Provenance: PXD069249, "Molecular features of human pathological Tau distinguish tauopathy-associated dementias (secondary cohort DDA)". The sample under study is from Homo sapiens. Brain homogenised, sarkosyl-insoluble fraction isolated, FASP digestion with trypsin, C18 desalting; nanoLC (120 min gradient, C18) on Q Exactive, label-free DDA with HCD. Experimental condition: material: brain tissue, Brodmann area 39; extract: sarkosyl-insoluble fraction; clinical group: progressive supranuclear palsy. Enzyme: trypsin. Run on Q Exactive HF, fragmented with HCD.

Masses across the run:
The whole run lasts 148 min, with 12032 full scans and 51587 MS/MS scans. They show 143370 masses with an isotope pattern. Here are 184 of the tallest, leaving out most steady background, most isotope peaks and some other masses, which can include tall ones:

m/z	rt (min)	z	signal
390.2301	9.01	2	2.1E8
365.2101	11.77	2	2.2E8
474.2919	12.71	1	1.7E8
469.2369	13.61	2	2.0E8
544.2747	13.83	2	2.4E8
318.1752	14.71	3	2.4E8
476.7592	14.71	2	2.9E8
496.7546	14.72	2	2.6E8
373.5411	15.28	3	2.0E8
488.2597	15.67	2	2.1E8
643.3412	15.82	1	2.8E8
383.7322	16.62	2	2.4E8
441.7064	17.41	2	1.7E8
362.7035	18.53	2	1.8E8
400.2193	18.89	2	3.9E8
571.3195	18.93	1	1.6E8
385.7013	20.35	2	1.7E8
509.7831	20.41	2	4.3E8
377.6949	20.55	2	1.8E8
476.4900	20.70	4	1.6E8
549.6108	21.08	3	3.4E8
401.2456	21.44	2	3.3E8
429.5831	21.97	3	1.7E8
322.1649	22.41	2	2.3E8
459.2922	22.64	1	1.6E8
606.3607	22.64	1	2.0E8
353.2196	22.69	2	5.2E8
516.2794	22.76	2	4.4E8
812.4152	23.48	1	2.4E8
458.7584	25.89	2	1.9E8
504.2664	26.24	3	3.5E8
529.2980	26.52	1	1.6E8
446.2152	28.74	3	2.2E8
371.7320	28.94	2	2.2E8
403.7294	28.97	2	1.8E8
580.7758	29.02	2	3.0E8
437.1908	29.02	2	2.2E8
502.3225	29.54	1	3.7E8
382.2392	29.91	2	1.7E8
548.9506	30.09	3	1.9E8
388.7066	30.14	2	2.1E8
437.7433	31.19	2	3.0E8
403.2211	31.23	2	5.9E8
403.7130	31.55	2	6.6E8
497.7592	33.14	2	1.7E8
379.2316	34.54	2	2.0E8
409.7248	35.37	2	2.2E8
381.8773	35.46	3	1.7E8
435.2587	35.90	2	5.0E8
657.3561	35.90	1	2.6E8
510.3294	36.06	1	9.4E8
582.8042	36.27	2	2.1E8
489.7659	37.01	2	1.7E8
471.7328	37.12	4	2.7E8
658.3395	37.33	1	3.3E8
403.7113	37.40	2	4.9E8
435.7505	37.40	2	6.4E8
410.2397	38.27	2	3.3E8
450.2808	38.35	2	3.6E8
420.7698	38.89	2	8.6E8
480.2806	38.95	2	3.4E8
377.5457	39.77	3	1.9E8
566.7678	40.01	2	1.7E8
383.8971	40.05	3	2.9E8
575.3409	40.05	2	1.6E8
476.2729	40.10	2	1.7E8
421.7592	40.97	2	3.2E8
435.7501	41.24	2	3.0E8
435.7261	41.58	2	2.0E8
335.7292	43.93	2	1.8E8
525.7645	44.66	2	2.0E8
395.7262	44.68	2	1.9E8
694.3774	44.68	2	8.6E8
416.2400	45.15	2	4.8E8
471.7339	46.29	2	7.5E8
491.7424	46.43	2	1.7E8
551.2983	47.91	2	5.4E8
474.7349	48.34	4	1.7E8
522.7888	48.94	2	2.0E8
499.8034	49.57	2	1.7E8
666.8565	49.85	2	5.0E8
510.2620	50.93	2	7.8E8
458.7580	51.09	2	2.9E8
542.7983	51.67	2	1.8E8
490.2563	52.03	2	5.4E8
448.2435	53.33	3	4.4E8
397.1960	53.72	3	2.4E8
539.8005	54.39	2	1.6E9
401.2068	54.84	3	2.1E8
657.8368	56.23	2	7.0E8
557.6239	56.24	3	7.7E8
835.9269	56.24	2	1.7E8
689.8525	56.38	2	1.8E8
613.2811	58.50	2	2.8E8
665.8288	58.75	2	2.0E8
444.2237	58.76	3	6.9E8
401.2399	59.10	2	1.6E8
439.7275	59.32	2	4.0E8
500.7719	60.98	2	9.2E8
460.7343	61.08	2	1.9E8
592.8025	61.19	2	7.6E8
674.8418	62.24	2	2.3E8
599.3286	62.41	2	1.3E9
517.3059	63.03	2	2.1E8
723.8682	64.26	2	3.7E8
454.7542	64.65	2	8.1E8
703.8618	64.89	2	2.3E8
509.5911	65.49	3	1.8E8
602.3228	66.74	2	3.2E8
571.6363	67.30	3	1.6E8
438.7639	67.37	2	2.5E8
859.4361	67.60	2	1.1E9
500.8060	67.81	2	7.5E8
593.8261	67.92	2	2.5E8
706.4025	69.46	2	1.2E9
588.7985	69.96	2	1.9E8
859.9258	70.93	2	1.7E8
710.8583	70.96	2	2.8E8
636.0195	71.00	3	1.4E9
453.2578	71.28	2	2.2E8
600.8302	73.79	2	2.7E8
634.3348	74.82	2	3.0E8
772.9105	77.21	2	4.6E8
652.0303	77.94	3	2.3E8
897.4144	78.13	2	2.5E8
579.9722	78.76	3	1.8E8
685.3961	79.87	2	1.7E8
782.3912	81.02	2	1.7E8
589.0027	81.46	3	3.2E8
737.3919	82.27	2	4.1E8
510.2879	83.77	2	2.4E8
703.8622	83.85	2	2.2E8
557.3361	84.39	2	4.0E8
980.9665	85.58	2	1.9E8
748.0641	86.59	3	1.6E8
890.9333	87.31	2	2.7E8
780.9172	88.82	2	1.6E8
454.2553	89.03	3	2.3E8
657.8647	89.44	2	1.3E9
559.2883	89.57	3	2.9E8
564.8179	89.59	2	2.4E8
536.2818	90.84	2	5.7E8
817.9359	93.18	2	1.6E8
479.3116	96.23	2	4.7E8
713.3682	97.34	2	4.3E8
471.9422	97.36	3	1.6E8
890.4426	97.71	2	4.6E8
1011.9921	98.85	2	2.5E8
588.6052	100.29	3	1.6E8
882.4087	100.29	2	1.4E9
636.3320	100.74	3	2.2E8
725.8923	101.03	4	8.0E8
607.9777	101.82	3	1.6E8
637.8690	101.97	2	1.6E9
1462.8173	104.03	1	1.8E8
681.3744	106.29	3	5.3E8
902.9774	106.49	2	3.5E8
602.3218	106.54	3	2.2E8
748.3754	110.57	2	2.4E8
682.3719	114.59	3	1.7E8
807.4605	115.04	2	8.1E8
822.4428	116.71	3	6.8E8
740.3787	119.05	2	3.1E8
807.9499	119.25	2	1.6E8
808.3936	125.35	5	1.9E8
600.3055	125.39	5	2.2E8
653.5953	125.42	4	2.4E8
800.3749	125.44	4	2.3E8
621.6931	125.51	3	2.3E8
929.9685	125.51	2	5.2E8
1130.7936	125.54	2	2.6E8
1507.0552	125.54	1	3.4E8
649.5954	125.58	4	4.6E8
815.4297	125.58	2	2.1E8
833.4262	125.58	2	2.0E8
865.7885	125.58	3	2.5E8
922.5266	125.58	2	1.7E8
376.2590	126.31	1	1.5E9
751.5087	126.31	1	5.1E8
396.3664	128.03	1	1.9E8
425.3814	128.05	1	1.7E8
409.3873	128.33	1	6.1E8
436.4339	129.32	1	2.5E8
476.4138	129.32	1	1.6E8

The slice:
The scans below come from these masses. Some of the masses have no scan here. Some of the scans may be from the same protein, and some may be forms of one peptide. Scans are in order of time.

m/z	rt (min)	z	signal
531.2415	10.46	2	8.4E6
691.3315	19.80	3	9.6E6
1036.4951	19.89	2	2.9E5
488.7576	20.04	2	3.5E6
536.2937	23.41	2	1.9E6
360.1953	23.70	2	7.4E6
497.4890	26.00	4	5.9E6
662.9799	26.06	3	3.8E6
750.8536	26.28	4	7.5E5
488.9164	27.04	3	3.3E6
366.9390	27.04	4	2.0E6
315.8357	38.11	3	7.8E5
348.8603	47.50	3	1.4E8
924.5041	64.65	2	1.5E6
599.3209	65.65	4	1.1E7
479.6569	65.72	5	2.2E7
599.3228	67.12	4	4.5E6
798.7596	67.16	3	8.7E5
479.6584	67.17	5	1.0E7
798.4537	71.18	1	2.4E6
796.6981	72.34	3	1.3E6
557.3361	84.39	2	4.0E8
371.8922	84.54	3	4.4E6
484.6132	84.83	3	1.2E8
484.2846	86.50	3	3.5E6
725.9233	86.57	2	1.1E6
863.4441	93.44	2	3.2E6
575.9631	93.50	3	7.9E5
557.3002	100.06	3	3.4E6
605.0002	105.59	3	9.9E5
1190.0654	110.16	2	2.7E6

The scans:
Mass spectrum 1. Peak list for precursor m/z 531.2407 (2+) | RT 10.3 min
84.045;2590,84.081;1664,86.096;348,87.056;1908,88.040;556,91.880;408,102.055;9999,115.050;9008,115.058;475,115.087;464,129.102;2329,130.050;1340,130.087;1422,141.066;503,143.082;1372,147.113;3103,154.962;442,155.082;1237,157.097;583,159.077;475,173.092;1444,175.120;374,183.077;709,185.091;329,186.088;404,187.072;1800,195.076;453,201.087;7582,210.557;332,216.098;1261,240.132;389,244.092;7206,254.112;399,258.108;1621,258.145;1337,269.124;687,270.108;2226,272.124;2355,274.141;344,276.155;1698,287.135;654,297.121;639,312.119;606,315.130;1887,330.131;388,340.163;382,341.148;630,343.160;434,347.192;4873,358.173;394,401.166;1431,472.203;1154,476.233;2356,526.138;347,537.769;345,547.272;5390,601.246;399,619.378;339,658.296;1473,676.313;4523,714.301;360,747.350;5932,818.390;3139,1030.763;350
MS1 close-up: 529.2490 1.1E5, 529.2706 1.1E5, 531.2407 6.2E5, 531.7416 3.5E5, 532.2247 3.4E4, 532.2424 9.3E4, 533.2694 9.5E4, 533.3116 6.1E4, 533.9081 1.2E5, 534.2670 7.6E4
Annotation: imm(E-H2O) = 84.05; imm(K-NH3) = 84.08; a2 = 87.06; imm(E) = 102.06; b2 = 115.05; internal AA-CO = 115.09; y1-H2O = 129.10; y1-NH3 = 130.09; internal AA = 143.08; y1 = 147.11; internal GE-CO = 159.08; internal EA-CO = 173.09; internal EA-H2O = 183.08; internal GE = 187.07; internal EA = 201.09; a3 = 216.10; b3 = 244.09; internal EAA-H2O = 254.11; internal GEA = 258.11; y2-H2O = 258.15; internal EAA = 272.12; y5²⁺ = 274.14; y2 = 276.16; a4 = 287.14; b4-H2O = 297.12; internal EAE-H2O = 312.12; b4 = 315.13; internal EAE = 330.13; internal AAEA = 343.16; y3 = 347.19; internal EAAE = 401.17; y4 = 476.23; y5 = 547.27; y6 = 676.31; y7 = 747.35; y8 = 818.39
Rank 1: GGEAAEAEAEK
Assignment confidence: 0.99

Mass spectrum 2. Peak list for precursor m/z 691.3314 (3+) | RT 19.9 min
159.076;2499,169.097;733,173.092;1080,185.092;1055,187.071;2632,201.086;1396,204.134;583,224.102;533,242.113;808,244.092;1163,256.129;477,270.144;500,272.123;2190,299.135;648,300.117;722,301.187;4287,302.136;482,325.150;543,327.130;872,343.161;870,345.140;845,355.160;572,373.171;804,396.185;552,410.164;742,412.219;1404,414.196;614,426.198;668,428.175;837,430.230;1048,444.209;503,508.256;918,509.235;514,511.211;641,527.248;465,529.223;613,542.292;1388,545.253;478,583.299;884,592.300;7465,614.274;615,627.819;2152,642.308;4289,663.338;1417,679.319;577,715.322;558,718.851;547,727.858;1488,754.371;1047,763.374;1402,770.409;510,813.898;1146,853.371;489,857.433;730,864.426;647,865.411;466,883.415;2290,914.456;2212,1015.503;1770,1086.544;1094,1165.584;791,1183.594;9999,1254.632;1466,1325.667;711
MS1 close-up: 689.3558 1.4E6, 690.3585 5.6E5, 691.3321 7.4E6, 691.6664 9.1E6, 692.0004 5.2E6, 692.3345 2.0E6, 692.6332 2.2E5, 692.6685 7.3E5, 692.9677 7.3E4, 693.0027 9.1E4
Annotation: a2 = 159.08; internal AP = 169.10; internal TA = 173.09; b2 = 187.07; internal AE = 201.09; y2 = 204.13; b3 = 244.09; internal PAT = 270.14; internal AEA = 272.12; y3 = 301.19; internal TAE = 302.14; b4-H2O = 327.13; internal AEAA = 343.16; b4 = 345.14; internal TAEA = 373.17; y4-H2O = 412.22; internal PATGS = 414.20; b5-H2O = 428.18; y4 = 430.23; y10²⁺ = 508.26; y5-H2O = 527.25; b6-H2O = 529.22; internal PATGSK = 542.29; y5 = 545.25; y12-H2O²⁺ = 583.30; y12²⁺ = 592.30; y13²⁺ = 627.82; y6 = 642.31; y14²⁺ = 663.34; y15-H2O²⁺ = 718.85; y15²⁺ = 727.86; y16-H2O²⁺ = 754.37; y16²⁺ = 763.37; y7 = 770.41; y17²⁺ = 813.90; y8 = 857.43; y18²⁺ = 864.43; y9 = 914.46; y10 = 1015.50; y11 = 1086.54; y12-H2O = 1165.58; y12 = 1183.59; y13 = 1254.63; y14 = 1325.67
Rank 1: GEGTTTAEAAPATGSKPDEPGK
Assignment confidence: 0.99

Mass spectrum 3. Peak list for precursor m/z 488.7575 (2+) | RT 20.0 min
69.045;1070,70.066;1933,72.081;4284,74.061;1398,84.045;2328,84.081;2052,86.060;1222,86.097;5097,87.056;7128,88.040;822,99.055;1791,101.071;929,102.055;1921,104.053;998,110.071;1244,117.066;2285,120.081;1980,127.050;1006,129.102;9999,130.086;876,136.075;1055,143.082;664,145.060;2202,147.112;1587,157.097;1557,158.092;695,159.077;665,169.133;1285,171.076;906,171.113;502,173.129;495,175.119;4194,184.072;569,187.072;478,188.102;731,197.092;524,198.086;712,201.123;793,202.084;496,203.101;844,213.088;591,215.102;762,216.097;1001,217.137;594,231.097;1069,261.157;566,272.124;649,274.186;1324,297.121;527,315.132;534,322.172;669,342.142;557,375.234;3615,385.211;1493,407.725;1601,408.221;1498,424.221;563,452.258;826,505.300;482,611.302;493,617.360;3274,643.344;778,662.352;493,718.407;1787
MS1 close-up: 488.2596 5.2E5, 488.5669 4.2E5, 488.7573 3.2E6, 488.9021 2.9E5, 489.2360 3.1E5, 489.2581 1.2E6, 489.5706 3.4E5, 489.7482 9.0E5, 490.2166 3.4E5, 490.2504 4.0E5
Annotation: imm(V) = 72.08; imm(T) = 74.06; imm(E-H2O) = 84.05; imm(L/I) = 86.10; imm(N) = 87.06; imm(E) = 102.06; a2 = 117.07; b2-H2O = 127.05; b2 = 145.06; y1-NH3 = 158.09; y1 = 175.12; y2 = 274.19; b4-H2O = 342.14; y3 = 375.23; y7-H2O²⁺ = 407.73; y5 = 617.36; y6 = 718.41
Rank 1: GSNTELTVR
Assignment confidence: 0.99

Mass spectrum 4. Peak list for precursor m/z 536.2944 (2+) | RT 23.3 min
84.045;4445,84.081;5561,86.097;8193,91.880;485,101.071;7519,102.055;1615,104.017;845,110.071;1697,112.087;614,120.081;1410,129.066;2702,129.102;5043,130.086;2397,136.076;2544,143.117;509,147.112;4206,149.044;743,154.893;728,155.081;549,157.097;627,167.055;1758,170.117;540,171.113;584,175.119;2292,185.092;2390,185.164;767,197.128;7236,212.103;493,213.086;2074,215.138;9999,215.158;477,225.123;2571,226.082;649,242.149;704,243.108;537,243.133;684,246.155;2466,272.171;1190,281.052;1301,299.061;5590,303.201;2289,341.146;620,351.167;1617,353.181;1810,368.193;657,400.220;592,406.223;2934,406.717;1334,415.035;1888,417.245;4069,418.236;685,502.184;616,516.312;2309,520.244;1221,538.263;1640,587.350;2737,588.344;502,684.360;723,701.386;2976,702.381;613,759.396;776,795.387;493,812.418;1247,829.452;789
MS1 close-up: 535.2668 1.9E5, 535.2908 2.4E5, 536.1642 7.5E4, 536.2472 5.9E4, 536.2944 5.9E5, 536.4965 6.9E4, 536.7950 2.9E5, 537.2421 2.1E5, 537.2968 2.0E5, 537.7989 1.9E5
Annotation: imm(E-H2O) = 84.05; imm(K-NH3) = 84.08; imm(L/I) = 86.10; imm(Q) = 101.07; a1 = 102.06; y1-H2O = 129.10; y1-NH3 = 130.09; y1 = 147.11; a2 = 215.14; b2-H2O = 225.12; b2 = 243.13; y3 = 303.20; b3-H2O = 353.18; y4-NH3 = 400.22; y8-NH3²⁺ = 406.72; y4 = 417.25; y5 = 516.31; b5-H2O = 538.26; y6 = 587.35; y7-NH3 = 684.36; y7 = 701.39; y8-NH3 = 812.42; y8 = 829.45
Rank 1: EIQNAVNGVK
Assignment confidence: 0.99

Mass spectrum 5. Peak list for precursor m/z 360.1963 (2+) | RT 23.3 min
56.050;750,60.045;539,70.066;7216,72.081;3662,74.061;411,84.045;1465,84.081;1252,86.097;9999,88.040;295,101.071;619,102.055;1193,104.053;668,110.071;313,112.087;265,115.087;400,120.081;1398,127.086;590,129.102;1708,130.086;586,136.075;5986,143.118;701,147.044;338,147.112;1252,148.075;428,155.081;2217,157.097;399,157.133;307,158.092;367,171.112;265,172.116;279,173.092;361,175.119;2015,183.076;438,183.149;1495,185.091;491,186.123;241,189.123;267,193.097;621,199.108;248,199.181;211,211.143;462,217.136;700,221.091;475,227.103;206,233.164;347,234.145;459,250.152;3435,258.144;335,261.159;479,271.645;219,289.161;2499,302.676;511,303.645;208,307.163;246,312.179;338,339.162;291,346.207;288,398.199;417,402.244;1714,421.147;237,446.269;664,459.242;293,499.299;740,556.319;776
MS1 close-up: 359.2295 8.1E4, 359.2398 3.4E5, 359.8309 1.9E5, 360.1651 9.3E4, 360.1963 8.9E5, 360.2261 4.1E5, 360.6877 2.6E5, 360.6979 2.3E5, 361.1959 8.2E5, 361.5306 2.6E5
Annotation: imm(P) = 70.07; imm(L/I) = 86.10; imm(R-NH3) = 112.09; internal GP-CO = 127.09; imm(Y) = 136.08; internal LG-CO = 143.12; internal GP = 155.08; y1-NH3 = 158.09; internal LG = 171.11; y1 = 175.12; internal PL-CO = 183.15; a2 = 193.10; internal PL = 211.14; b2 = 221.09; y5²⁺ = 250.15; y3 = 289.16; y4 = 402.24; y5 = 499.30; y6 = 556.32
Rank 1: YGPLGGR
Assignment confidence: 0.98

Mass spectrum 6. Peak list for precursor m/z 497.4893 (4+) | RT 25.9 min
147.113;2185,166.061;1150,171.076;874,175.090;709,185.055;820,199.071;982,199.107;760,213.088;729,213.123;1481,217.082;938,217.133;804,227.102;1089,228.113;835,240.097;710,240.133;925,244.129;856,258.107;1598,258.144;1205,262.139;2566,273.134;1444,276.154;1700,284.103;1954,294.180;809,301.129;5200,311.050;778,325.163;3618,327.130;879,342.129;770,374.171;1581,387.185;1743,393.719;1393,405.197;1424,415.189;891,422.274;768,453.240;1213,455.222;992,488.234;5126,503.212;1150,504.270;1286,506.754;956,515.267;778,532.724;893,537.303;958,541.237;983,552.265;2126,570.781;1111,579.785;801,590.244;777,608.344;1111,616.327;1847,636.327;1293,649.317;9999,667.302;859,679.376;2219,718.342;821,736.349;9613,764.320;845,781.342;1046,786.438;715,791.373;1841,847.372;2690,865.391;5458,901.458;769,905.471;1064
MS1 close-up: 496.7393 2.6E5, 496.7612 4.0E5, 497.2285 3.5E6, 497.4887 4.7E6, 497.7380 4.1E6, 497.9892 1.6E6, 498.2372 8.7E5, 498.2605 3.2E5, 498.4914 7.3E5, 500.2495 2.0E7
Annotation: y1 = 147.11; y2-H2O = 244.13; y2 = 262.14; y7²⁺ = 393.72; b7²⁺ = 415.19; y4 = 488.23; y9-NH3²⁺ = 506.75; y9²⁺ = 515.27; y10-H2O²⁺ = 570.78; y10²⁺ = 579.79; y5 = 616.33; y11²⁺ = 636.33; y7 = 786.44; y8 = 901.46
Rank 1: NDDDQKIEQDGIKPEDK
Assignment confidence: 0.90
Likely interfering peptide: YHPDKNPDNPEAADKFK, 4+, precursor 497.24. Ions: y2 = 294.18; b2 = 301.13; y3 = 422.27; y4 = 537.30; y5 = 608.34; y6 = 679.38; y8 = 905.47

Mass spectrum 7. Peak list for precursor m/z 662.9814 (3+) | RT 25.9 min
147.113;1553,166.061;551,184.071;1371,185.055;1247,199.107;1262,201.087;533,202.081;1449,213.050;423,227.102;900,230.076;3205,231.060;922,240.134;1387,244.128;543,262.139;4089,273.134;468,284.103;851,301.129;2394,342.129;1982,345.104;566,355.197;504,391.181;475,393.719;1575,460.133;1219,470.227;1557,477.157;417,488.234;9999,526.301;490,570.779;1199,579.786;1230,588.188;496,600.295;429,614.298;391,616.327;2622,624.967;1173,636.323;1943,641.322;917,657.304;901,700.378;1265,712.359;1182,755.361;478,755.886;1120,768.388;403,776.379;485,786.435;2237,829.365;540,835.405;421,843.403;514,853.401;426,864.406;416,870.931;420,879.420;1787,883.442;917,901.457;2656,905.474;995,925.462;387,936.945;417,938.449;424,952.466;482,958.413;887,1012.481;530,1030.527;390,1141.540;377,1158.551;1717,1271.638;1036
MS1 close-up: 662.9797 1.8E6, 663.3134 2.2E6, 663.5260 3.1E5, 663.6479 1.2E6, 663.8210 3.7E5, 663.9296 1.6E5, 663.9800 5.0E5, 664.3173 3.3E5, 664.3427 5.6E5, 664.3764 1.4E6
The same neutral mass as scan 6, at another charge and at about the same time. The peaks in common include scan 6's y2, y4, y5, y7, y7²⁺, y8, y10²⁺ and y11²⁺.
Annotation: y1 = 147.11; internal PE-CO = 199.11; a2 = 202.08; b2-NH3 = 213.05; internal PE = 227.10; b2 = 230.08; internal DD = 231.06; y2-H2O = 244.13; y2 = 262.14; internal PED = 342.13; b3 = 345.10; internal KPE = 355.20; y3 = 391.18; y7²⁺ = 393.72; b4 = 460.13; y4-H2O = 470.23; y4 = 488.23; y10-H2O²⁺ = 570.78; y10²⁺ = 579.79; b5 = 588.19; y5 = 616.33; y16³⁺ = 624.97; y11²⁺ = 636.32; prec-NH3³⁺ = 657.30; y12²⁺ = 700.38; y13-NH3²⁺ = 755.89; y7 = 786.44; b7 = 829.37; y15-NH3²⁺ = 870.93; y15²⁺ = 879.42; y8-H2O = 883.44; y8 = 901.46; y16²⁺ = 936.95; b8 = 958.41; y9-NH3 = 1012.48; y10-NH3 = 1141.54; y10 = 1158.55; y11 = 1271.64
Rank 1: NDDDQKIEQDGIKPEDK
Assignment confidence: 0.99

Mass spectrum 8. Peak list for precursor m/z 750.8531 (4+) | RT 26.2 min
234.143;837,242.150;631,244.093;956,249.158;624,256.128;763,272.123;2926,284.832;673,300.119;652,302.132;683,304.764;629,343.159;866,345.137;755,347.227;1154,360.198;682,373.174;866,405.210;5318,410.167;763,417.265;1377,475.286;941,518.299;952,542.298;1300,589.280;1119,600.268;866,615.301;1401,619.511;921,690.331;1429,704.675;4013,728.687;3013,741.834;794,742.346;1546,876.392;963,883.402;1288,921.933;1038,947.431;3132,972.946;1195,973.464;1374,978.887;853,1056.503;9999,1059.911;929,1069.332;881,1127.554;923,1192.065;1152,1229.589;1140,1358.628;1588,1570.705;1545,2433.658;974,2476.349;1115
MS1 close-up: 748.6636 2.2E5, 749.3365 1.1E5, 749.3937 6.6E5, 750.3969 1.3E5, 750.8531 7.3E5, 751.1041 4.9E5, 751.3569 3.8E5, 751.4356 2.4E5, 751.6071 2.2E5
Against scan 2, the neutral mass is about 928.41 Da heavier. Shared peaks include scan 2's b3 and b4. Moved by the same mass, divided by the ion's charge: scan 2's y3 to 1229.59 (y12 here), y4 to 1358.63 (y13 here), y6 to 1570.71 (y15 here), y12²⁺ to 1056.50 (y21²⁺ here), y14²⁺ to 1127.55 (y23²⁺ here).
Annotation: b3 = 244.09; internal AEA = 272.12; internal TAE = 302.13; internal AEAA = 343.16; b4 = 345.14; y5 = 589.28; b7-H2O = 600.27; y12²⁺ = 615.30; y6 = 690.33; y21³⁺ = 704.68; y8 = 876.39; y18²⁺ = 921.93; y9 = 947.43; y21²⁺ = 1056.50; y23²⁺ = 1127.55; y24²⁺ = 1192.07; y12 = 1229.59; y13 = 1358.63; y15 = 1570.71
Rank 1: GEGTTTAEAAPATGSKPDEPGKAGETPSEEK
Assignment confidence: 0.90

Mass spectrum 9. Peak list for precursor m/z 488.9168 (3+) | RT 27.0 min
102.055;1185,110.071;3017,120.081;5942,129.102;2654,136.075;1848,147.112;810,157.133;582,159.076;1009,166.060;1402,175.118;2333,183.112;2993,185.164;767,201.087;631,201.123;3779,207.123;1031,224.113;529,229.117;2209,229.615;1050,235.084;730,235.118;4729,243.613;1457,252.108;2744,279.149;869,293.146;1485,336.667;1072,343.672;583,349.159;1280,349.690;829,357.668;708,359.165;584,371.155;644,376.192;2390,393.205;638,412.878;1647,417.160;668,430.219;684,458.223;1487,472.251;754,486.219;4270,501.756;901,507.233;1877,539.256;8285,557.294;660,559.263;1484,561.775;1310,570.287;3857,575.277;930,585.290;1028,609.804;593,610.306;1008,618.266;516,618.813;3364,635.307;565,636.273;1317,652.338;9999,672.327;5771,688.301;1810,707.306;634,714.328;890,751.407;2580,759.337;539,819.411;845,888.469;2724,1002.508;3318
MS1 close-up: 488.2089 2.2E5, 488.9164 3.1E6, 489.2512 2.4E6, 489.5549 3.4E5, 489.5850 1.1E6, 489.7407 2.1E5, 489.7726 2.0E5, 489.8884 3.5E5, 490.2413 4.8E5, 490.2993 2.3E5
Annotation: imm(H) = 110.07; imm(Y) = 136.08; y1 = 175.12; a2 = 201.12; internal PH-CO = 207.12; internal HN-CO = 224.11; b2 = 229.12; internal PH = 235.12; internal HN = 252.11; internal PHN = 349.16; b6²⁺ = 357.67; y3-NH3 = 359.17; y3 = 376.19; y10³⁺ = 412.88; internal PHNH = 486.22; y8²⁺ = 501.76; y4 = 539.26; b5-H2O = 559.26; y9-NH3²⁺ = 561.78; y9²⁺ = 570.29; internal PHNHV = 585.29; y10-H2O²⁺ = 609.80; y10²⁺ = 618.81; y5-NH3 = 635.31; y5 = 652.34; b6 = 714.33; y6 = 751.41; y7 = 888.47; y8 = 1002.51
Rank 1: LDPHNHVLYSNR
Assignment confidence: 0.99

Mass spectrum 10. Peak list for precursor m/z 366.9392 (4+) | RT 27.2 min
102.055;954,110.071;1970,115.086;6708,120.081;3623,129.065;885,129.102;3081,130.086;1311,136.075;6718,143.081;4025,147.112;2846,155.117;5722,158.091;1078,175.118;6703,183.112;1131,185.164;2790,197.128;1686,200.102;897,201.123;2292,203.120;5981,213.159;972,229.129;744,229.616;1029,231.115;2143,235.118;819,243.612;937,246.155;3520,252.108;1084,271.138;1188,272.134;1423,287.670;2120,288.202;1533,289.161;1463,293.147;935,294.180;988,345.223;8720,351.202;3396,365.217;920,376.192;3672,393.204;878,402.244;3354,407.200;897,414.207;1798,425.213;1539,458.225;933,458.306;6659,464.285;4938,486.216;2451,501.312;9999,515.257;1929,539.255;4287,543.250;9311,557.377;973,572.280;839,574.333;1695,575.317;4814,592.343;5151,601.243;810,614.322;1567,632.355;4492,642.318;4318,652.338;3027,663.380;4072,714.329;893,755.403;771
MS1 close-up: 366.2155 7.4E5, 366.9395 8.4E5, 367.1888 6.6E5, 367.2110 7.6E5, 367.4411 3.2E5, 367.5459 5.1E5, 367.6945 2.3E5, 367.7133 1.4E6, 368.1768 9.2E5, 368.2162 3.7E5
Same neutral mass as scan 9, in a different charge state and at about the same time. The peaks in common include that scan's b6, y1, y3, y4 and y5.
Annotation: imm(H) = 110.07; imm(Y) = 136.08; y1-NH3 = 158.09; y1 = 175.12; a2 = 201.12; y2-NH3 = 272.13; y2 = 289.16; y3 = 376.19; b7²⁺ = 407.20; y4 = 539.26; y5 = 652.34; b6 = 714.33
Rank 1: LDPHNHVLYSNR
Assignment confidence: 0.99
Likely interfering peptide: GREAEVLVAR, 3+, precursor 367.21. Ions: y2 = 246.16; y3 = 345.22; b4 = 414.21; y4 = 458.31; b5 = 543.25; y5 = 557.38; b6 = 642.32; b7 = 755.40

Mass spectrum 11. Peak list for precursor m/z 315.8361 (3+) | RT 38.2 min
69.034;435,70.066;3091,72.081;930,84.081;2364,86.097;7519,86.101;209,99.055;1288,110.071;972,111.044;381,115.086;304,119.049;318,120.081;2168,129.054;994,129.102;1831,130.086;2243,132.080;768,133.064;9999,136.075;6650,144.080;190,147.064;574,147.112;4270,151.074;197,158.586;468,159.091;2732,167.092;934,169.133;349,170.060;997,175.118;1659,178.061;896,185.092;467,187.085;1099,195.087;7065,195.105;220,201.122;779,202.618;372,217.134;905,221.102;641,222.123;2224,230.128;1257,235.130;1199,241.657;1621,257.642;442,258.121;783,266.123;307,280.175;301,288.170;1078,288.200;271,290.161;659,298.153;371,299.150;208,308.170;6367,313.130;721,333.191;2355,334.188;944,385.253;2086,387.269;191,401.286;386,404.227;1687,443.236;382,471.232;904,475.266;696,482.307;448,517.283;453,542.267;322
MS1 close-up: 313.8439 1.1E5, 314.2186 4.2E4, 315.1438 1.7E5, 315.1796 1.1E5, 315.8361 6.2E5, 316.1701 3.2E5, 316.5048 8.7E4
Annotation: imm(K-NH3) = 84.08; imm(L/I) = 86.10; imm(H) = 110.07; y1-H2O = 129.10; y1-NH3 = 130.09; imm(Y) = 136.08; y1 = 147.11; y2-NH3²⁺ = 158.59; imm(W) = 159.09; a2 = 167.09; b2 = 195.09; y3²⁺ = 202.62; internal AW-CO = 230.13; internal AW = 258.12; a3 = 280.18; b3-H2O = 290.16; b6-H2O²⁺ = 298.15; b3 = 308.17; y2 = 333.19; y3 = 404.23; a4 = 443.24; b4 = 471.23; y4 = 475.27; b5 = 542.27
Rank 1: GHLYAAWK
Assignment confidence: 0.99

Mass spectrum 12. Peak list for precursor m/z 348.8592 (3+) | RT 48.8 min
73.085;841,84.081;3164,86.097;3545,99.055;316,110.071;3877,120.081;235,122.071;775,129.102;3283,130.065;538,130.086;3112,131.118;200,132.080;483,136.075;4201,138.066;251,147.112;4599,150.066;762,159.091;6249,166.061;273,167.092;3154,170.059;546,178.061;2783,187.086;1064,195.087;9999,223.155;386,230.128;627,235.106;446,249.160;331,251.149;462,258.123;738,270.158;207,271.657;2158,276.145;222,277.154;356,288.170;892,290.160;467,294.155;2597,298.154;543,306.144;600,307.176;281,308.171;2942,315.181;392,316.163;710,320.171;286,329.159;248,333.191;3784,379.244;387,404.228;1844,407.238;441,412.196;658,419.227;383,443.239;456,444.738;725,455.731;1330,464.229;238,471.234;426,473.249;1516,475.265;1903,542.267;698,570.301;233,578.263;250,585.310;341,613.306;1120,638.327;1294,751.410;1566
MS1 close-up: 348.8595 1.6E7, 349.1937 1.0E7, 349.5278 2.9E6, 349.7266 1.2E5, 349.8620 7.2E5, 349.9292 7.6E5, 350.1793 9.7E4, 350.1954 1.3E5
Against scan 11, the neutral mass is about 99.07 Da heavier. The peaks in common include that scan's y1, y2, y3 and y4. Moved by the same mass: that scan's b2 to 294.16 (b3 here), b3 to 407.24 (b4 here), b4 to 570.30 (b5 here).
Annotation: imm(K-NH3) = 84.08; imm(L/I) = 86.10; imm(H) = 110.07; a2 = 129.10; y1-NH3 = 130.09; imm(Y) = 136.08; y1 = 147.11; imm(W) = 159.09; internal GH-CO = 167.09; internal GH = 195.09; internal HL-CO = 223.16; internal AW-CO = 230.13; internal YA = 235.11; internal LY-CO = 249.16; internal HL = 251.15; internal AW = 258.12; b3-H2O = 276.15; internal LY = 277.15; b3 = 294.16; internal YAA = 306.14; internal GHL = 308.17; y2-H2O = 315.18; y2-NH3 = 316.16; internal AAW = 329.16; y2 = 333.19; a4 = 379.24; y3 = 404.23; b4 = 407.24; internal LYAA = 419.23; y7²⁺ = 444.74; internal GHLY = 471.23; y8²⁺ = 473.25; y4 = 475.27; b5 = 570.30; y5 = 638.33; y6 = 751.41
Rank 1: VGHLYAAWK
Assignment confidence: 0.99

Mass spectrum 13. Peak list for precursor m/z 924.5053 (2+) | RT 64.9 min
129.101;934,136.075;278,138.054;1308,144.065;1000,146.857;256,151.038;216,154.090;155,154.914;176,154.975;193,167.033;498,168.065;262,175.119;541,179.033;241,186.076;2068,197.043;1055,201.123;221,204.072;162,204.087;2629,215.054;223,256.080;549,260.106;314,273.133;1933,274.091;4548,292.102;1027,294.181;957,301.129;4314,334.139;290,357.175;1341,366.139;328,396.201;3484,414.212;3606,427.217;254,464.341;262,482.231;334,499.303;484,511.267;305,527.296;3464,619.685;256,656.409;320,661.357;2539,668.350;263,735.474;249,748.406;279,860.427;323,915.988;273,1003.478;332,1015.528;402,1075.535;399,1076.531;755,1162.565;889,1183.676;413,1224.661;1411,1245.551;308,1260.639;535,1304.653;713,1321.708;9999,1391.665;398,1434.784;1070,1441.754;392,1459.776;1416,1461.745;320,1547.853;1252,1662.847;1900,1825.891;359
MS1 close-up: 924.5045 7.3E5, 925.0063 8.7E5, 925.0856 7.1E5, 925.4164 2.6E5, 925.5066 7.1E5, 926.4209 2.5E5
Annotation: imm(Y) = 136.08; y1 = 175.12; a2 = 273.13; b2 = 301.13; b3-H2O = 396.20; b3 = 414.21; a4 = 499.30; b4 = 527.30; y11²⁺ = 661.36; y6 = 748.41; y7-NH3 = 860.43; prec-NH3²⁺ = 915.99; y10 = 1224.66; y11 = 1321.71; y12 = 1434.78; y13 = 1547.85
Rank 1: HYLLPPIHEVIHSHR
Assignment confidence: 0.90

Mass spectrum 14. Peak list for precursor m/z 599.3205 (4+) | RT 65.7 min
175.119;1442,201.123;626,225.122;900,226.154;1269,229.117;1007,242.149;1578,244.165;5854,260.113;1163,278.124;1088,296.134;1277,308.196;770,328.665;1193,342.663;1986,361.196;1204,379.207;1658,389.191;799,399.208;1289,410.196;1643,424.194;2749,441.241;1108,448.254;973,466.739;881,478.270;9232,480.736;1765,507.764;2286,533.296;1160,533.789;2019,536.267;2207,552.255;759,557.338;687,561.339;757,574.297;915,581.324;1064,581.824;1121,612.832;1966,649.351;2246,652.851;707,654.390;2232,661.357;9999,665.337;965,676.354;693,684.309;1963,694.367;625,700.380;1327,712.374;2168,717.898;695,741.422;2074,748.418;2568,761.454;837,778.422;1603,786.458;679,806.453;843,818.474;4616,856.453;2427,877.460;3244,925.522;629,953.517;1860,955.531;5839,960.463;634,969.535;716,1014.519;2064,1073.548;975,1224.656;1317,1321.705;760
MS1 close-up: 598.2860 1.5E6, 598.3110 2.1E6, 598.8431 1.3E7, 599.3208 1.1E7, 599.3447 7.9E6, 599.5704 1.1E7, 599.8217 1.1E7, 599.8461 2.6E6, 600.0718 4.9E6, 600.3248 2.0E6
Relative to scan 13, this peptide measures about 546.26 Da heavier. Shared peaks include that scan's y1, y6, y10, y11 and y11²⁺. Moved by the same mass: scan 13's b3 to 960.46 (b9 here), b4 to 1073.55 (b10 here).
Annotation: y1 = 175.12; internal EV-CO = 201.12; internal EV = 229.12; b3-H2O = 278.12; b3 = 296.13; internal LPP = 308.20; b7²⁺ = 342.66; internal HPGP = 389.19; y3 = 399.21; b8²⁺ = 424.19; y11³⁺ = 441.24; b9²⁺ = 480.74; y8²⁺ = 507.76; y4 = 536.27; internal PGPHY = 552.26; internal PPIHE = 574.30; y10²⁺ = 612.83; y5 = 649.35; y11-NH3²⁺ = 652.85; y11²⁺ = 661.36; internal PGPHYL = 665.34; y18³⁺ = 700.38; y12²⁺ = 717.90; y6 = 748.42; y7 = 877.46; b9 = 960.46; y8 = 1014.52; b10 = 1073.55; y10 = 1224.66; y11 = 1321.71
Rank 1: ASHPGPHYLLPPIHEVIHSHR
Assignment confidence: 0.99

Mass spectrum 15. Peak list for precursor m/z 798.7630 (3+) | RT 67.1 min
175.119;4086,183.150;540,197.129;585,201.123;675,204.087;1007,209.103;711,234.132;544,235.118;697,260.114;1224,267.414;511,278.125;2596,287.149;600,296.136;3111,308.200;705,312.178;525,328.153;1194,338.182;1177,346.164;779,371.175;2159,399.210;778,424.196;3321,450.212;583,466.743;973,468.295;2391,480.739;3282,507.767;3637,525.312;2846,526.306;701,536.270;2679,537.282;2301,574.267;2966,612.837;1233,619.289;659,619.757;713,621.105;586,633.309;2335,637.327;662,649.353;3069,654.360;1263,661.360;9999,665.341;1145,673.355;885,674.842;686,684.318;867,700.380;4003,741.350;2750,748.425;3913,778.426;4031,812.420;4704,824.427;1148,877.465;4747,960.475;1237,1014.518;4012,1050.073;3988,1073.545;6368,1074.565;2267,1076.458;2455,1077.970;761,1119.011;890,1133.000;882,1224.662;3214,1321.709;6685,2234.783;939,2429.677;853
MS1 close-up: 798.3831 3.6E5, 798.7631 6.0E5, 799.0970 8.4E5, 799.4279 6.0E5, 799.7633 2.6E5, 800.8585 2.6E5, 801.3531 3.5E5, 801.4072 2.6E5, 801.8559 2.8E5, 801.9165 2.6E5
The same neutral mass as scan 14, at another charge. Recurring here: scan 14's y7, y8, y8²⁺, y10, y10²⁺, y11, y11²⁺ and y18³⁺.
Annotation: y1 = 175.12; internal HP = 235.12; b3-H2O = 278.13; b3 = 296.14; internal LPP = 308.20; y2 = 312.18; internal IHS = 338.18; y3 = 399.21; b8²⁺ = 424.20; b5 = 450.21; b9²⁺ = 480.74; y8²⁺ = 507.77; y4 = 536.27; b10²⁺ = 537.28; y10²⁺ = 612.84; y5 = 649.35; y11²⁺ = 661.36; internal PGPHYL = 665.34; b7 = 684.32; y18³⁺ = 700.38; y6 = 748.43; y7 = 877.47; b9 = 960.48; y8 = 1014.52; y18²⁺ = 1050.07; b10 = 1073.55; y10 = 1224.66; y11 = 1321.71
Rank 1: ASHPGPHYLLPPIHEVIHSHR
Assignment confidence: 0.90

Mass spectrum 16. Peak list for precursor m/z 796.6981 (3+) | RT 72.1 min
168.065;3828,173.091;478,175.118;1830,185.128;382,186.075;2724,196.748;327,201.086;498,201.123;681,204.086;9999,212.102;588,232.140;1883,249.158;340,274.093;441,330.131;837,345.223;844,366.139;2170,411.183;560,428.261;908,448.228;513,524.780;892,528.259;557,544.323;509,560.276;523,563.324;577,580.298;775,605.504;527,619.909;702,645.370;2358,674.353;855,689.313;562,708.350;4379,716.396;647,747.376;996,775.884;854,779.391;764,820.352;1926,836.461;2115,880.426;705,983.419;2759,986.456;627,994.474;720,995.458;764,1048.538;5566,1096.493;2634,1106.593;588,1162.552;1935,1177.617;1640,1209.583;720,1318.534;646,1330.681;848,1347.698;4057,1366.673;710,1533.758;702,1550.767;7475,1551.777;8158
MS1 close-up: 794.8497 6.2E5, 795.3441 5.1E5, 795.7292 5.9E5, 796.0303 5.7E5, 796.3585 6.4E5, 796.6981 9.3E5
Annotation: a2 = 173.09; y1 = 175.12; b2 = 201.09; b3 = 330.13; b4-H2O = 411.18; y3 = 448.23; b5 = 528.26; y5 = 708.35; y6 = 779.39; y8 = 994.47
Rank 1: EAEVVLC[+71.0371]GGTESM[+15.9949]SQAPYC[+71.0371]VR as its M+1 isotope
Assignment confidence: 0.90

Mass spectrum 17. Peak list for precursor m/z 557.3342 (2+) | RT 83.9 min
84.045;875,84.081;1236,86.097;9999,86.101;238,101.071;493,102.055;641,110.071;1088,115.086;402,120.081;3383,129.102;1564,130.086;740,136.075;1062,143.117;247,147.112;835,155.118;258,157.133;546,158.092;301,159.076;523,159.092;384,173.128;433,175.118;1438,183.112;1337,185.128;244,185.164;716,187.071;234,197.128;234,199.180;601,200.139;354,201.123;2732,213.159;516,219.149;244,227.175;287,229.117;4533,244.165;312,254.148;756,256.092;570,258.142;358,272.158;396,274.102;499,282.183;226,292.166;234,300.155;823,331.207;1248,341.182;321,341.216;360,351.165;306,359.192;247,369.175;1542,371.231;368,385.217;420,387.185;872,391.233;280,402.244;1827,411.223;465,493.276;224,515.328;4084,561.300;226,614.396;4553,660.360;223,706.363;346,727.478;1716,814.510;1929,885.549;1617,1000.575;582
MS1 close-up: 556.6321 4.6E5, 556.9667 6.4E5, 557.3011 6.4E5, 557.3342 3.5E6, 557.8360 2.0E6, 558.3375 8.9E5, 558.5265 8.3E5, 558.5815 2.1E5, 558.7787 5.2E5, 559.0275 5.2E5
Annotation: imm(L/I) = 86.10; internal IA-CO = 157.13; y1-NH3 = 158.09; internal AS = 159.08; y1 = 175.12; internal IA = 185.13; internal LV-CO = 185.16; internal DA = 187.07; a2 = 201.12; internal LV = 213.16; b2 = 229.12; internal DAS-H2O = 256.09; a3 = 272.16; internal DAS = 274.10; b3 = 300.16; y3 = 331.21; internal VIAG = 341.22; a4 = 359.19; b4-H2O = 369.18; internal ASLV = 371.23; y4-NH3 = 385.22; b4 = 387.19; y4 = 402.24; y5 = 515.33; y6 = 614.40; y7 = 727.48; y8 = 814.51; y9 = 885.55; y10 = 1000.58
Rank 1: LDASLVIAGVR
Assignment confidence: 0.99

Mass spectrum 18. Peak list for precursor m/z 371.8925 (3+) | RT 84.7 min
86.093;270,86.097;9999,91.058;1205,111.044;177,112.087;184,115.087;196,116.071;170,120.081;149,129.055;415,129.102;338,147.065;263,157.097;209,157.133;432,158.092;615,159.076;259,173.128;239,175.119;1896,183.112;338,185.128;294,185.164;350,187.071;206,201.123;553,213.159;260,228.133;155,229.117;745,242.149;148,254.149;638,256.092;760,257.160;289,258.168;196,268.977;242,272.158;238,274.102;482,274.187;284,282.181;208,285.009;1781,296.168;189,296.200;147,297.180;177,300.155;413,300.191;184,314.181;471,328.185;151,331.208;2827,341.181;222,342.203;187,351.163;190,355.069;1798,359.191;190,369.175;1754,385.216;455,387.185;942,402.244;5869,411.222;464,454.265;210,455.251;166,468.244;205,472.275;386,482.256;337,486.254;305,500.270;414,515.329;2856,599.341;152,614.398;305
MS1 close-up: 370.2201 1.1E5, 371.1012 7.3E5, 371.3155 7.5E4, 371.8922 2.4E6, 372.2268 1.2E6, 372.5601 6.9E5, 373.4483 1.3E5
Same neutral mass as scan 17, in a different charge state. The peaks in common include scan 17's b2, b3, b4, y1, y3, y4, y5 and y6.
Annotation: imm(L/I) = 86.10; imm(R-NH3) = 112.09; internal GV-CO = 129.10; internal GV = 157.10; internal IA-CO = 157.13; y1-NH3 = 158.09; internal AS = 159.08; y1 = 175.12; internal IA = 185.13; internal LV-CO = 185.16; internal DA = 187.07; a2 = 201.12; internal LV = 213.16; internal AGV = 228.13; b2 = 229.12; internal IAG = 242.15; internal DAS-H2O = 256.09; y2-NH3 = 257.16; y5²⁺ = 258.17; a3 = 272.16; internal DAS = 274.10; y2 = 274.19; internal SLV-H2O = 282.18; b3 = 300.16; internal SLV = 300.19; y3-NH3 = 314.18; y3 = 331.21; a4 = 359.19; b4-H2O = 369.18; y4-NH3 = 385.22; b4 = 387.19; y4 = 402.24; a5 = 472.28; b5-H2O = 482.26; b5 = 500.27; y5 = 515.33; b6 = 599.34; y6 = 614.40
Rank 1: LDASLVIAGVR
Assignment confidence: 0.99

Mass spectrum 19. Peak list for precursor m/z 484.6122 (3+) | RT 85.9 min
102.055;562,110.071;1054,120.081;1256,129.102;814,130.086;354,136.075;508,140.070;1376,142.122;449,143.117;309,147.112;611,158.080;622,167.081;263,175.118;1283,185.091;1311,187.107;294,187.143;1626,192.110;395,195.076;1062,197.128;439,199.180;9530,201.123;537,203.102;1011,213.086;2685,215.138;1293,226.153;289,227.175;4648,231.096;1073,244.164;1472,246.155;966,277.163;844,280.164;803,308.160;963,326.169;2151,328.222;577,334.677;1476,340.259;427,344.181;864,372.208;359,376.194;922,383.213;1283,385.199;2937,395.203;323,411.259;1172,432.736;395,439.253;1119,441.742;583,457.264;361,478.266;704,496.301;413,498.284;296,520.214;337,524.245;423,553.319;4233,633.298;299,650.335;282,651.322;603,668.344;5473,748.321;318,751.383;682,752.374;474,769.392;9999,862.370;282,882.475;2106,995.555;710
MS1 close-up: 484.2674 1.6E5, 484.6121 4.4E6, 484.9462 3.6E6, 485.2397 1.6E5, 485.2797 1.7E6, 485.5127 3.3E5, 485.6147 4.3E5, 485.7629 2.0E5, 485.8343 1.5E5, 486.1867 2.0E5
Annotation: a1 = 102.06; imm(H) = 110.07; y1 = 175.12; internal TL-CO = 187.14; y3²⁺ = 192.11; internal TL-H2O = 197.13; internal LI-CO = 199.18; a2 = 203.10; b2-H2O = 213.09; internal TL = 215.14; internal LI = 227.18; b2 = 231.10; y2 = 246.16; y5²⁺ = 277.16; b3-H2O = 326.17; internal TLI = 328.22; y6²⁺ = 334.68; internal LIL = 340.26; b3 = 344.18; y7-H2O²⁺ = 376.19; y3 = 383.21; y7²⁺ = 385.20; y8-H2O²⁺ = 432.74; b4-H2O = 439.25; y8²⁺ = 441.74; b4 = 457.26; y4 = 496.30; y9²⁺ = 498.28; y5 = 553.32; y6-NH3 = 651.32; y6 = 668.34; y7-H2O = 751.38; y7 = 769.39; y8 = 882.48; y9 = 995.56
Rank 1: ETLILITN[+0.9840]GLHAR
Assignment confidence: 0.99

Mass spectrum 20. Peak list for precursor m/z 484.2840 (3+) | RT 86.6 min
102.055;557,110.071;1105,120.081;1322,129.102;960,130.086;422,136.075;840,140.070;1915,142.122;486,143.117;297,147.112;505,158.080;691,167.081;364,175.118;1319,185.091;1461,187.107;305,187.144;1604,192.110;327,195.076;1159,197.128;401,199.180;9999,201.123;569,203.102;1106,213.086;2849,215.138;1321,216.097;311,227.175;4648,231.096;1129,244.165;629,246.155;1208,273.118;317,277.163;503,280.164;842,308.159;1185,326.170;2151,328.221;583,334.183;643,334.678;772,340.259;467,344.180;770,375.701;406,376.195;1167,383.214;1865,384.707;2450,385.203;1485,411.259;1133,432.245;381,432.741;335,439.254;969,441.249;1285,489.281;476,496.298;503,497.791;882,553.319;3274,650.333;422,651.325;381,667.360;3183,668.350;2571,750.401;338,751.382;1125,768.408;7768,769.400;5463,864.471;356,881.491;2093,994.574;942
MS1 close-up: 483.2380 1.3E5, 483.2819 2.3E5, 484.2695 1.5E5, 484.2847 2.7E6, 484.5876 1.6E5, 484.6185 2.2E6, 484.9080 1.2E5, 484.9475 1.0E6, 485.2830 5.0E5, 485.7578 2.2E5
Against scan 19, the neutral mass is about 0.98 Da lighter. Shared peaks include that scan's b3, y1, y2, y3, y3²⁺, y4, y5 and y5²⁺. Shifted by that mass, divided by the ion's charge: that scan's y6 to 667.36, y6²⁺ to 334.18, y7 to 768.41, y7²⁺ to 384.71, y8 to 881.49.
Annotation: a1 = 102.06; imm(H) = 110.07; y1 = 175.12; internal TL-CO = 187.14; y3²⁺ = 192.11; internal TL-H2O = 197.13; internal LI-CO = 199.18; a2 = 203.10; b2-H2O = 213.09; internal TL = 215.14; internal TN = 216.10; internal LI = 227.18; b2 = 231.10; y2 = 246.16; internal TNG = 273.12; y5²⁺ = 277.16; b3-H2O = 326.17; internal TLI = 328.22; y6²⁺ = 334.18; internal LIL = 340.26; b3 = 344.18; y7-H2O²⁺ = 375.70; y7-NH3²⁺ = 376.20; y3 = 383.21; y7²⁺ = 384.71; y8-H2O²⁺ = 432.25; y8-NH3²⁺ = 432.74; b4-H2O = 439.25; y8²⁺ = 441.25; y9-NH3²⁺ = 489.28; y4 = 496.30; y9²⁺ = 497.79; y5 = 553.32; y6-NH3 = 650.33; y6 = 667.36; y7-H2O = 750.40; y7-NH3 = 751.38; y7 = 768.41; y8-NH3 = 864.47; y8 = 881.49; y9 = 994.57
Rank 1: ETLILITNGLHAR
Assignment confidence: 0.99

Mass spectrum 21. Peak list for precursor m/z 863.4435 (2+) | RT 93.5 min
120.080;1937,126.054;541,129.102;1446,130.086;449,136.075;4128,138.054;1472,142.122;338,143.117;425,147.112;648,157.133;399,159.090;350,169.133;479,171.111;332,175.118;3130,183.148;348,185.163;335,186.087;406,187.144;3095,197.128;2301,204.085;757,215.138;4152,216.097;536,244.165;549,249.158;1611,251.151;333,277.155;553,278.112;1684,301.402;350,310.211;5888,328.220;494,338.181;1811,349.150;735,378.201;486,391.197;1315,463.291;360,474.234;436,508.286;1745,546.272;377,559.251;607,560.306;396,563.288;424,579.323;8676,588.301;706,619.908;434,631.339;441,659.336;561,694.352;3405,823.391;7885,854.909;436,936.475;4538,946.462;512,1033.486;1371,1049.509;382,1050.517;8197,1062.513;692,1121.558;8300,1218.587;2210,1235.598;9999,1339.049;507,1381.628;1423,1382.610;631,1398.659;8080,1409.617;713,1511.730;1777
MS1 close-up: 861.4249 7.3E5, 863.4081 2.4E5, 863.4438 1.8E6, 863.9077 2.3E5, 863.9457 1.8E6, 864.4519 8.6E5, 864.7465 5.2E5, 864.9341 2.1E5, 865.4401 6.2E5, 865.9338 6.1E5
Annotation: imm(Y) = 136.08; internal GI-CO = 143.12; internal GI = 171.11; y1 = 175.12; internal NA = 186.09; a2 = 187.14; b2-H2O = 197.13; b2 = 215.14; internal IY-CO = 249.16; internal IY = 277.16; internal YN = 278.11; b3-H2O = 310.21; b3 = 328.22; y2 = 338.18; internal YNA = 349.15; internal TIY = 378.20; internal IYN = 391.20; y4 = 508.29; y5 = 579.32; b5-NH3 = 588.30; b6-NH3 = 659.34; y6 = 694.35; y7 = 823.39; y8 = 936.48; y9-NH3 = 1033.49; y9 = 1050.52; y10 = 1121.56; b11 = 1218.59; y11 = 1235.60; y12-NH3 = 1381.63; y12 = 1398.66; y13 = 1511.73
Rank 1: LTIYNANIEDAGIYR
Assignment confidence: 0.99

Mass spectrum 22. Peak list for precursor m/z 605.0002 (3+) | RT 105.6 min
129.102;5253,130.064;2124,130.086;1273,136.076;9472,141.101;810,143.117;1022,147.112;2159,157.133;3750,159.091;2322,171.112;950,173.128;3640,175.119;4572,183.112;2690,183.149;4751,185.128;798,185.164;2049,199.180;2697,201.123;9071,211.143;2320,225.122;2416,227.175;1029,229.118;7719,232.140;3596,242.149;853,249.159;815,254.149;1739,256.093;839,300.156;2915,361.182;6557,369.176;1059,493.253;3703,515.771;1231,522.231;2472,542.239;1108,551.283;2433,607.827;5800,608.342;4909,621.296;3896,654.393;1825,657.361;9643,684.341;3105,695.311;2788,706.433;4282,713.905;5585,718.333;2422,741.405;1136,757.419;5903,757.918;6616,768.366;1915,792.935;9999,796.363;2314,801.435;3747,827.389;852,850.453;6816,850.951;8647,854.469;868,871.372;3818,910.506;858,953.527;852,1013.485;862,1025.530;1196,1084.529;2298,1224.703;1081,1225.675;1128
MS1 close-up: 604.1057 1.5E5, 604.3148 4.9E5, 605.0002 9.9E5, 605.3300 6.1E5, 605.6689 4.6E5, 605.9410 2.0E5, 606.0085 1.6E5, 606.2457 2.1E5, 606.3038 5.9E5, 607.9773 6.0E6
Compared with scan 18, this peptide measures about 699.32 Da heavier. Recurring here: scan 18's b2, b3 and y1. Moved by the same mass, divided by the ion's charge: that scan's y5²⁺ to 607.83 (y11²⁺ here).
Annotation: internal IA-CO = 157.13; y1 = 175.12; internal IA = 185.13; a2 = 201.12; b2 = 229.12; y2 = 232.14; internal IAG = 242.15; b3 = 300.16; y3 = 361.18; b4-H2O = 369.18; y9²⁺ = 515.77; y10²⁺ = 551.28; y11²⁺ = 607.83; y12²⁺ = 657.36; y13²⁺ = 713.91; y6 = 718.33; y14²⁺ = 757.42; y14²⁺ iso1 = 757.92; y15²⁺ = 792.94; y16²⁺ = 850.45; y16²⁺ iso1 = 850.95; y10-NH3 = 1084.53
Rank 1: LDASLVIAGVRLEDEGR
Assignment confidence: 0.99

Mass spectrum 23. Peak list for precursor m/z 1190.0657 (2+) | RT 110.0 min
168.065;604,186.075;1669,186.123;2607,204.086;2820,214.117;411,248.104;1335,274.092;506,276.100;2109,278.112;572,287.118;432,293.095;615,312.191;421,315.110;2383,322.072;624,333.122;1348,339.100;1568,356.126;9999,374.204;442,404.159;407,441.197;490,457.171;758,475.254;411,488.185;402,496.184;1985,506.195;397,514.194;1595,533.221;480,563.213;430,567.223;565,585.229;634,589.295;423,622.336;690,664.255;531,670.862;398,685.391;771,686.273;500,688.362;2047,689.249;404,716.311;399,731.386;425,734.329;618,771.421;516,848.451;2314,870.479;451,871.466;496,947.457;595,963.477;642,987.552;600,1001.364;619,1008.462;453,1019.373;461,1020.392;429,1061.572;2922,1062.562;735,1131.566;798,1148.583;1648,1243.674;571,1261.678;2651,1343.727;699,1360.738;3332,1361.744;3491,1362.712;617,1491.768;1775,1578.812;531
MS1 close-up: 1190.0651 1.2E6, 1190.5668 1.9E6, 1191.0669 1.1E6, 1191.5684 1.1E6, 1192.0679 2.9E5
Annotation: internal GK = 186.12; internal NV = 214.12; internal TC[+71.0371]-CO = 248.10; internal TC[+71.0371] = 276.10; internal YN = 278.11; internal PTL = 312.19; internal GTC[+71.0371]-H2O = 315.11; internal GTC[+71.0371] = 333.12; y2 = 356.13; b4 = 374.20; internal AGTC[+71.0371] = 404.16; y3 = 457.17; internal PTLY = 475.25; y4-H2O = 496.18; y4 = 514.19; y5-H2O = 567.22; y5 = 585.23; internal PTLYN = 589.30; b12-H2O²⁺ = 622.34; b7 = 685.39; y6 = 686.27; internal PTLYNV = 688.36; b8 = 848.45; y9-H2O = 1001.36; y9 = 1019.37; b10 = 1061.57; b11-NH3 = 1131.57; b11 = 1148.58; b12-H2O = 1243.67; b12 = 1261.68; b13-NH3 = 1343.73; b13 = 1360.74; b13 iso1 = 1361.74; b14 = 1491.77; b15 = 1578.81
Rank 1: STGKPTLYNVSLVMSDTAGTC[+71.0371]Y
Assignment confidence: 0.99

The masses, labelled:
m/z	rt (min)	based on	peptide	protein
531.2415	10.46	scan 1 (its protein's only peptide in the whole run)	GGEAAEAEAEK	MT3 (rests on one peptide)
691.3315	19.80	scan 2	GEGTTTAEAAPATGSKPDEPGK	GAP43
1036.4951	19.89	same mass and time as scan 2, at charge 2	GEGTTTAEAAPATGSKPDEPGK	GAP43
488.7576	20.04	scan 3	GSNTELTVR	NCAM2
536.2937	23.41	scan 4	EIQNAVNGVK	CLU
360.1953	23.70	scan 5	YGPLGGR	HAPLN2
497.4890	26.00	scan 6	NDDDQKIEQDGIKPEDK	GAP43
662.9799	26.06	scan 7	NDDDQKIEQDGIKPEDK	GAP43
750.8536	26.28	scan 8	GEGTTTAEAAPATGSKPDEPGKAGETPSEEK	GAP43
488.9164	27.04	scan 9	LDPHNHVLYSNR	STIP1
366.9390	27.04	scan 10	LDPHNHVLYSNR	STIP1
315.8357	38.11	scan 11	GHLYAAWK	HAPLN2
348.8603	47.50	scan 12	VGHLYAAWK	HAPLN2
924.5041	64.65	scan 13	HYLLPPIHEVIHSHR	HAPLN2
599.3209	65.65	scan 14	ASHPGPHYLLPPIHEVIHSHR	HAPLN2
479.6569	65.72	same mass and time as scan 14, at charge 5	ASHPGPHYLLPPIHEVIHSHR	HAPLN2
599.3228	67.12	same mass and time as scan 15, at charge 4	ASHPGPHYLLPPIHEVIHSHR	HAPLN2
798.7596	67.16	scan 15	ASHPGPHYLLPPIHEVIHSHR	HAPLN2
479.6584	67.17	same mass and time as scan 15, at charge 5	ASHPGPHYLLPPIHEVIHSHR	HAPLN2
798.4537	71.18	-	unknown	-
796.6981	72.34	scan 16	EAEVVLC[+71.0371]GGTESM[+15.9949]SQAPYC[+71.0371]VR as its M+1 isotope	ACAA2
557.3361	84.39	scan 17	LDASLVIAGVR	HAPLN2
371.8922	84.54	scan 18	LDASLVIAGVR	HAPLN2
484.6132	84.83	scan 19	ETLILITN[+0.9840]GLHAR	HAPLN2
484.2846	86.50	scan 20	ETLILITNGLHAR	HAPLN2
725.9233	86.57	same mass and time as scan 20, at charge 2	ETLILITNGLHAR	HAPLN2
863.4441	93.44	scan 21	LTIYNANIEDAGIYR	NCAM2
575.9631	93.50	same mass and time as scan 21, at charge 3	LTIYNANIEDAGIYR	NCAM2
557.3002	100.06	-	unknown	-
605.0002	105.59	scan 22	LDASLVIAGVRLEDEGR	HAPLN2
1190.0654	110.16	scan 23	STGKPTLYNVSLVMSDTAGTC[+71.0371]Y	Immunoglobulin mu heavy chain (P0DOX6)

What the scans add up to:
- Scans 2, 6, 7 and 8: 3 peptides of Neuromodulin (GAP43, P17677). These scans cover residues 14-30 and 82-112 of its 238 residues.
- Scans 3 and 21: 2 peptides of Neural cell adhesion molecule 2 (NCAM2, O15394). These scans cover residues 78-92 and 261-269 of its 837 residues.
- Scans 5, 11, 12, 13, 14, 15, 17, 18, 19, 20 and 22: 8 peptides of Hyaluronan and proteoglycan link protein 2 (HAPLN2, Q9GZV7). These scans cover residues 29-49, 80-92, 94-100, 109-125 and 275-283 of its 340 residues.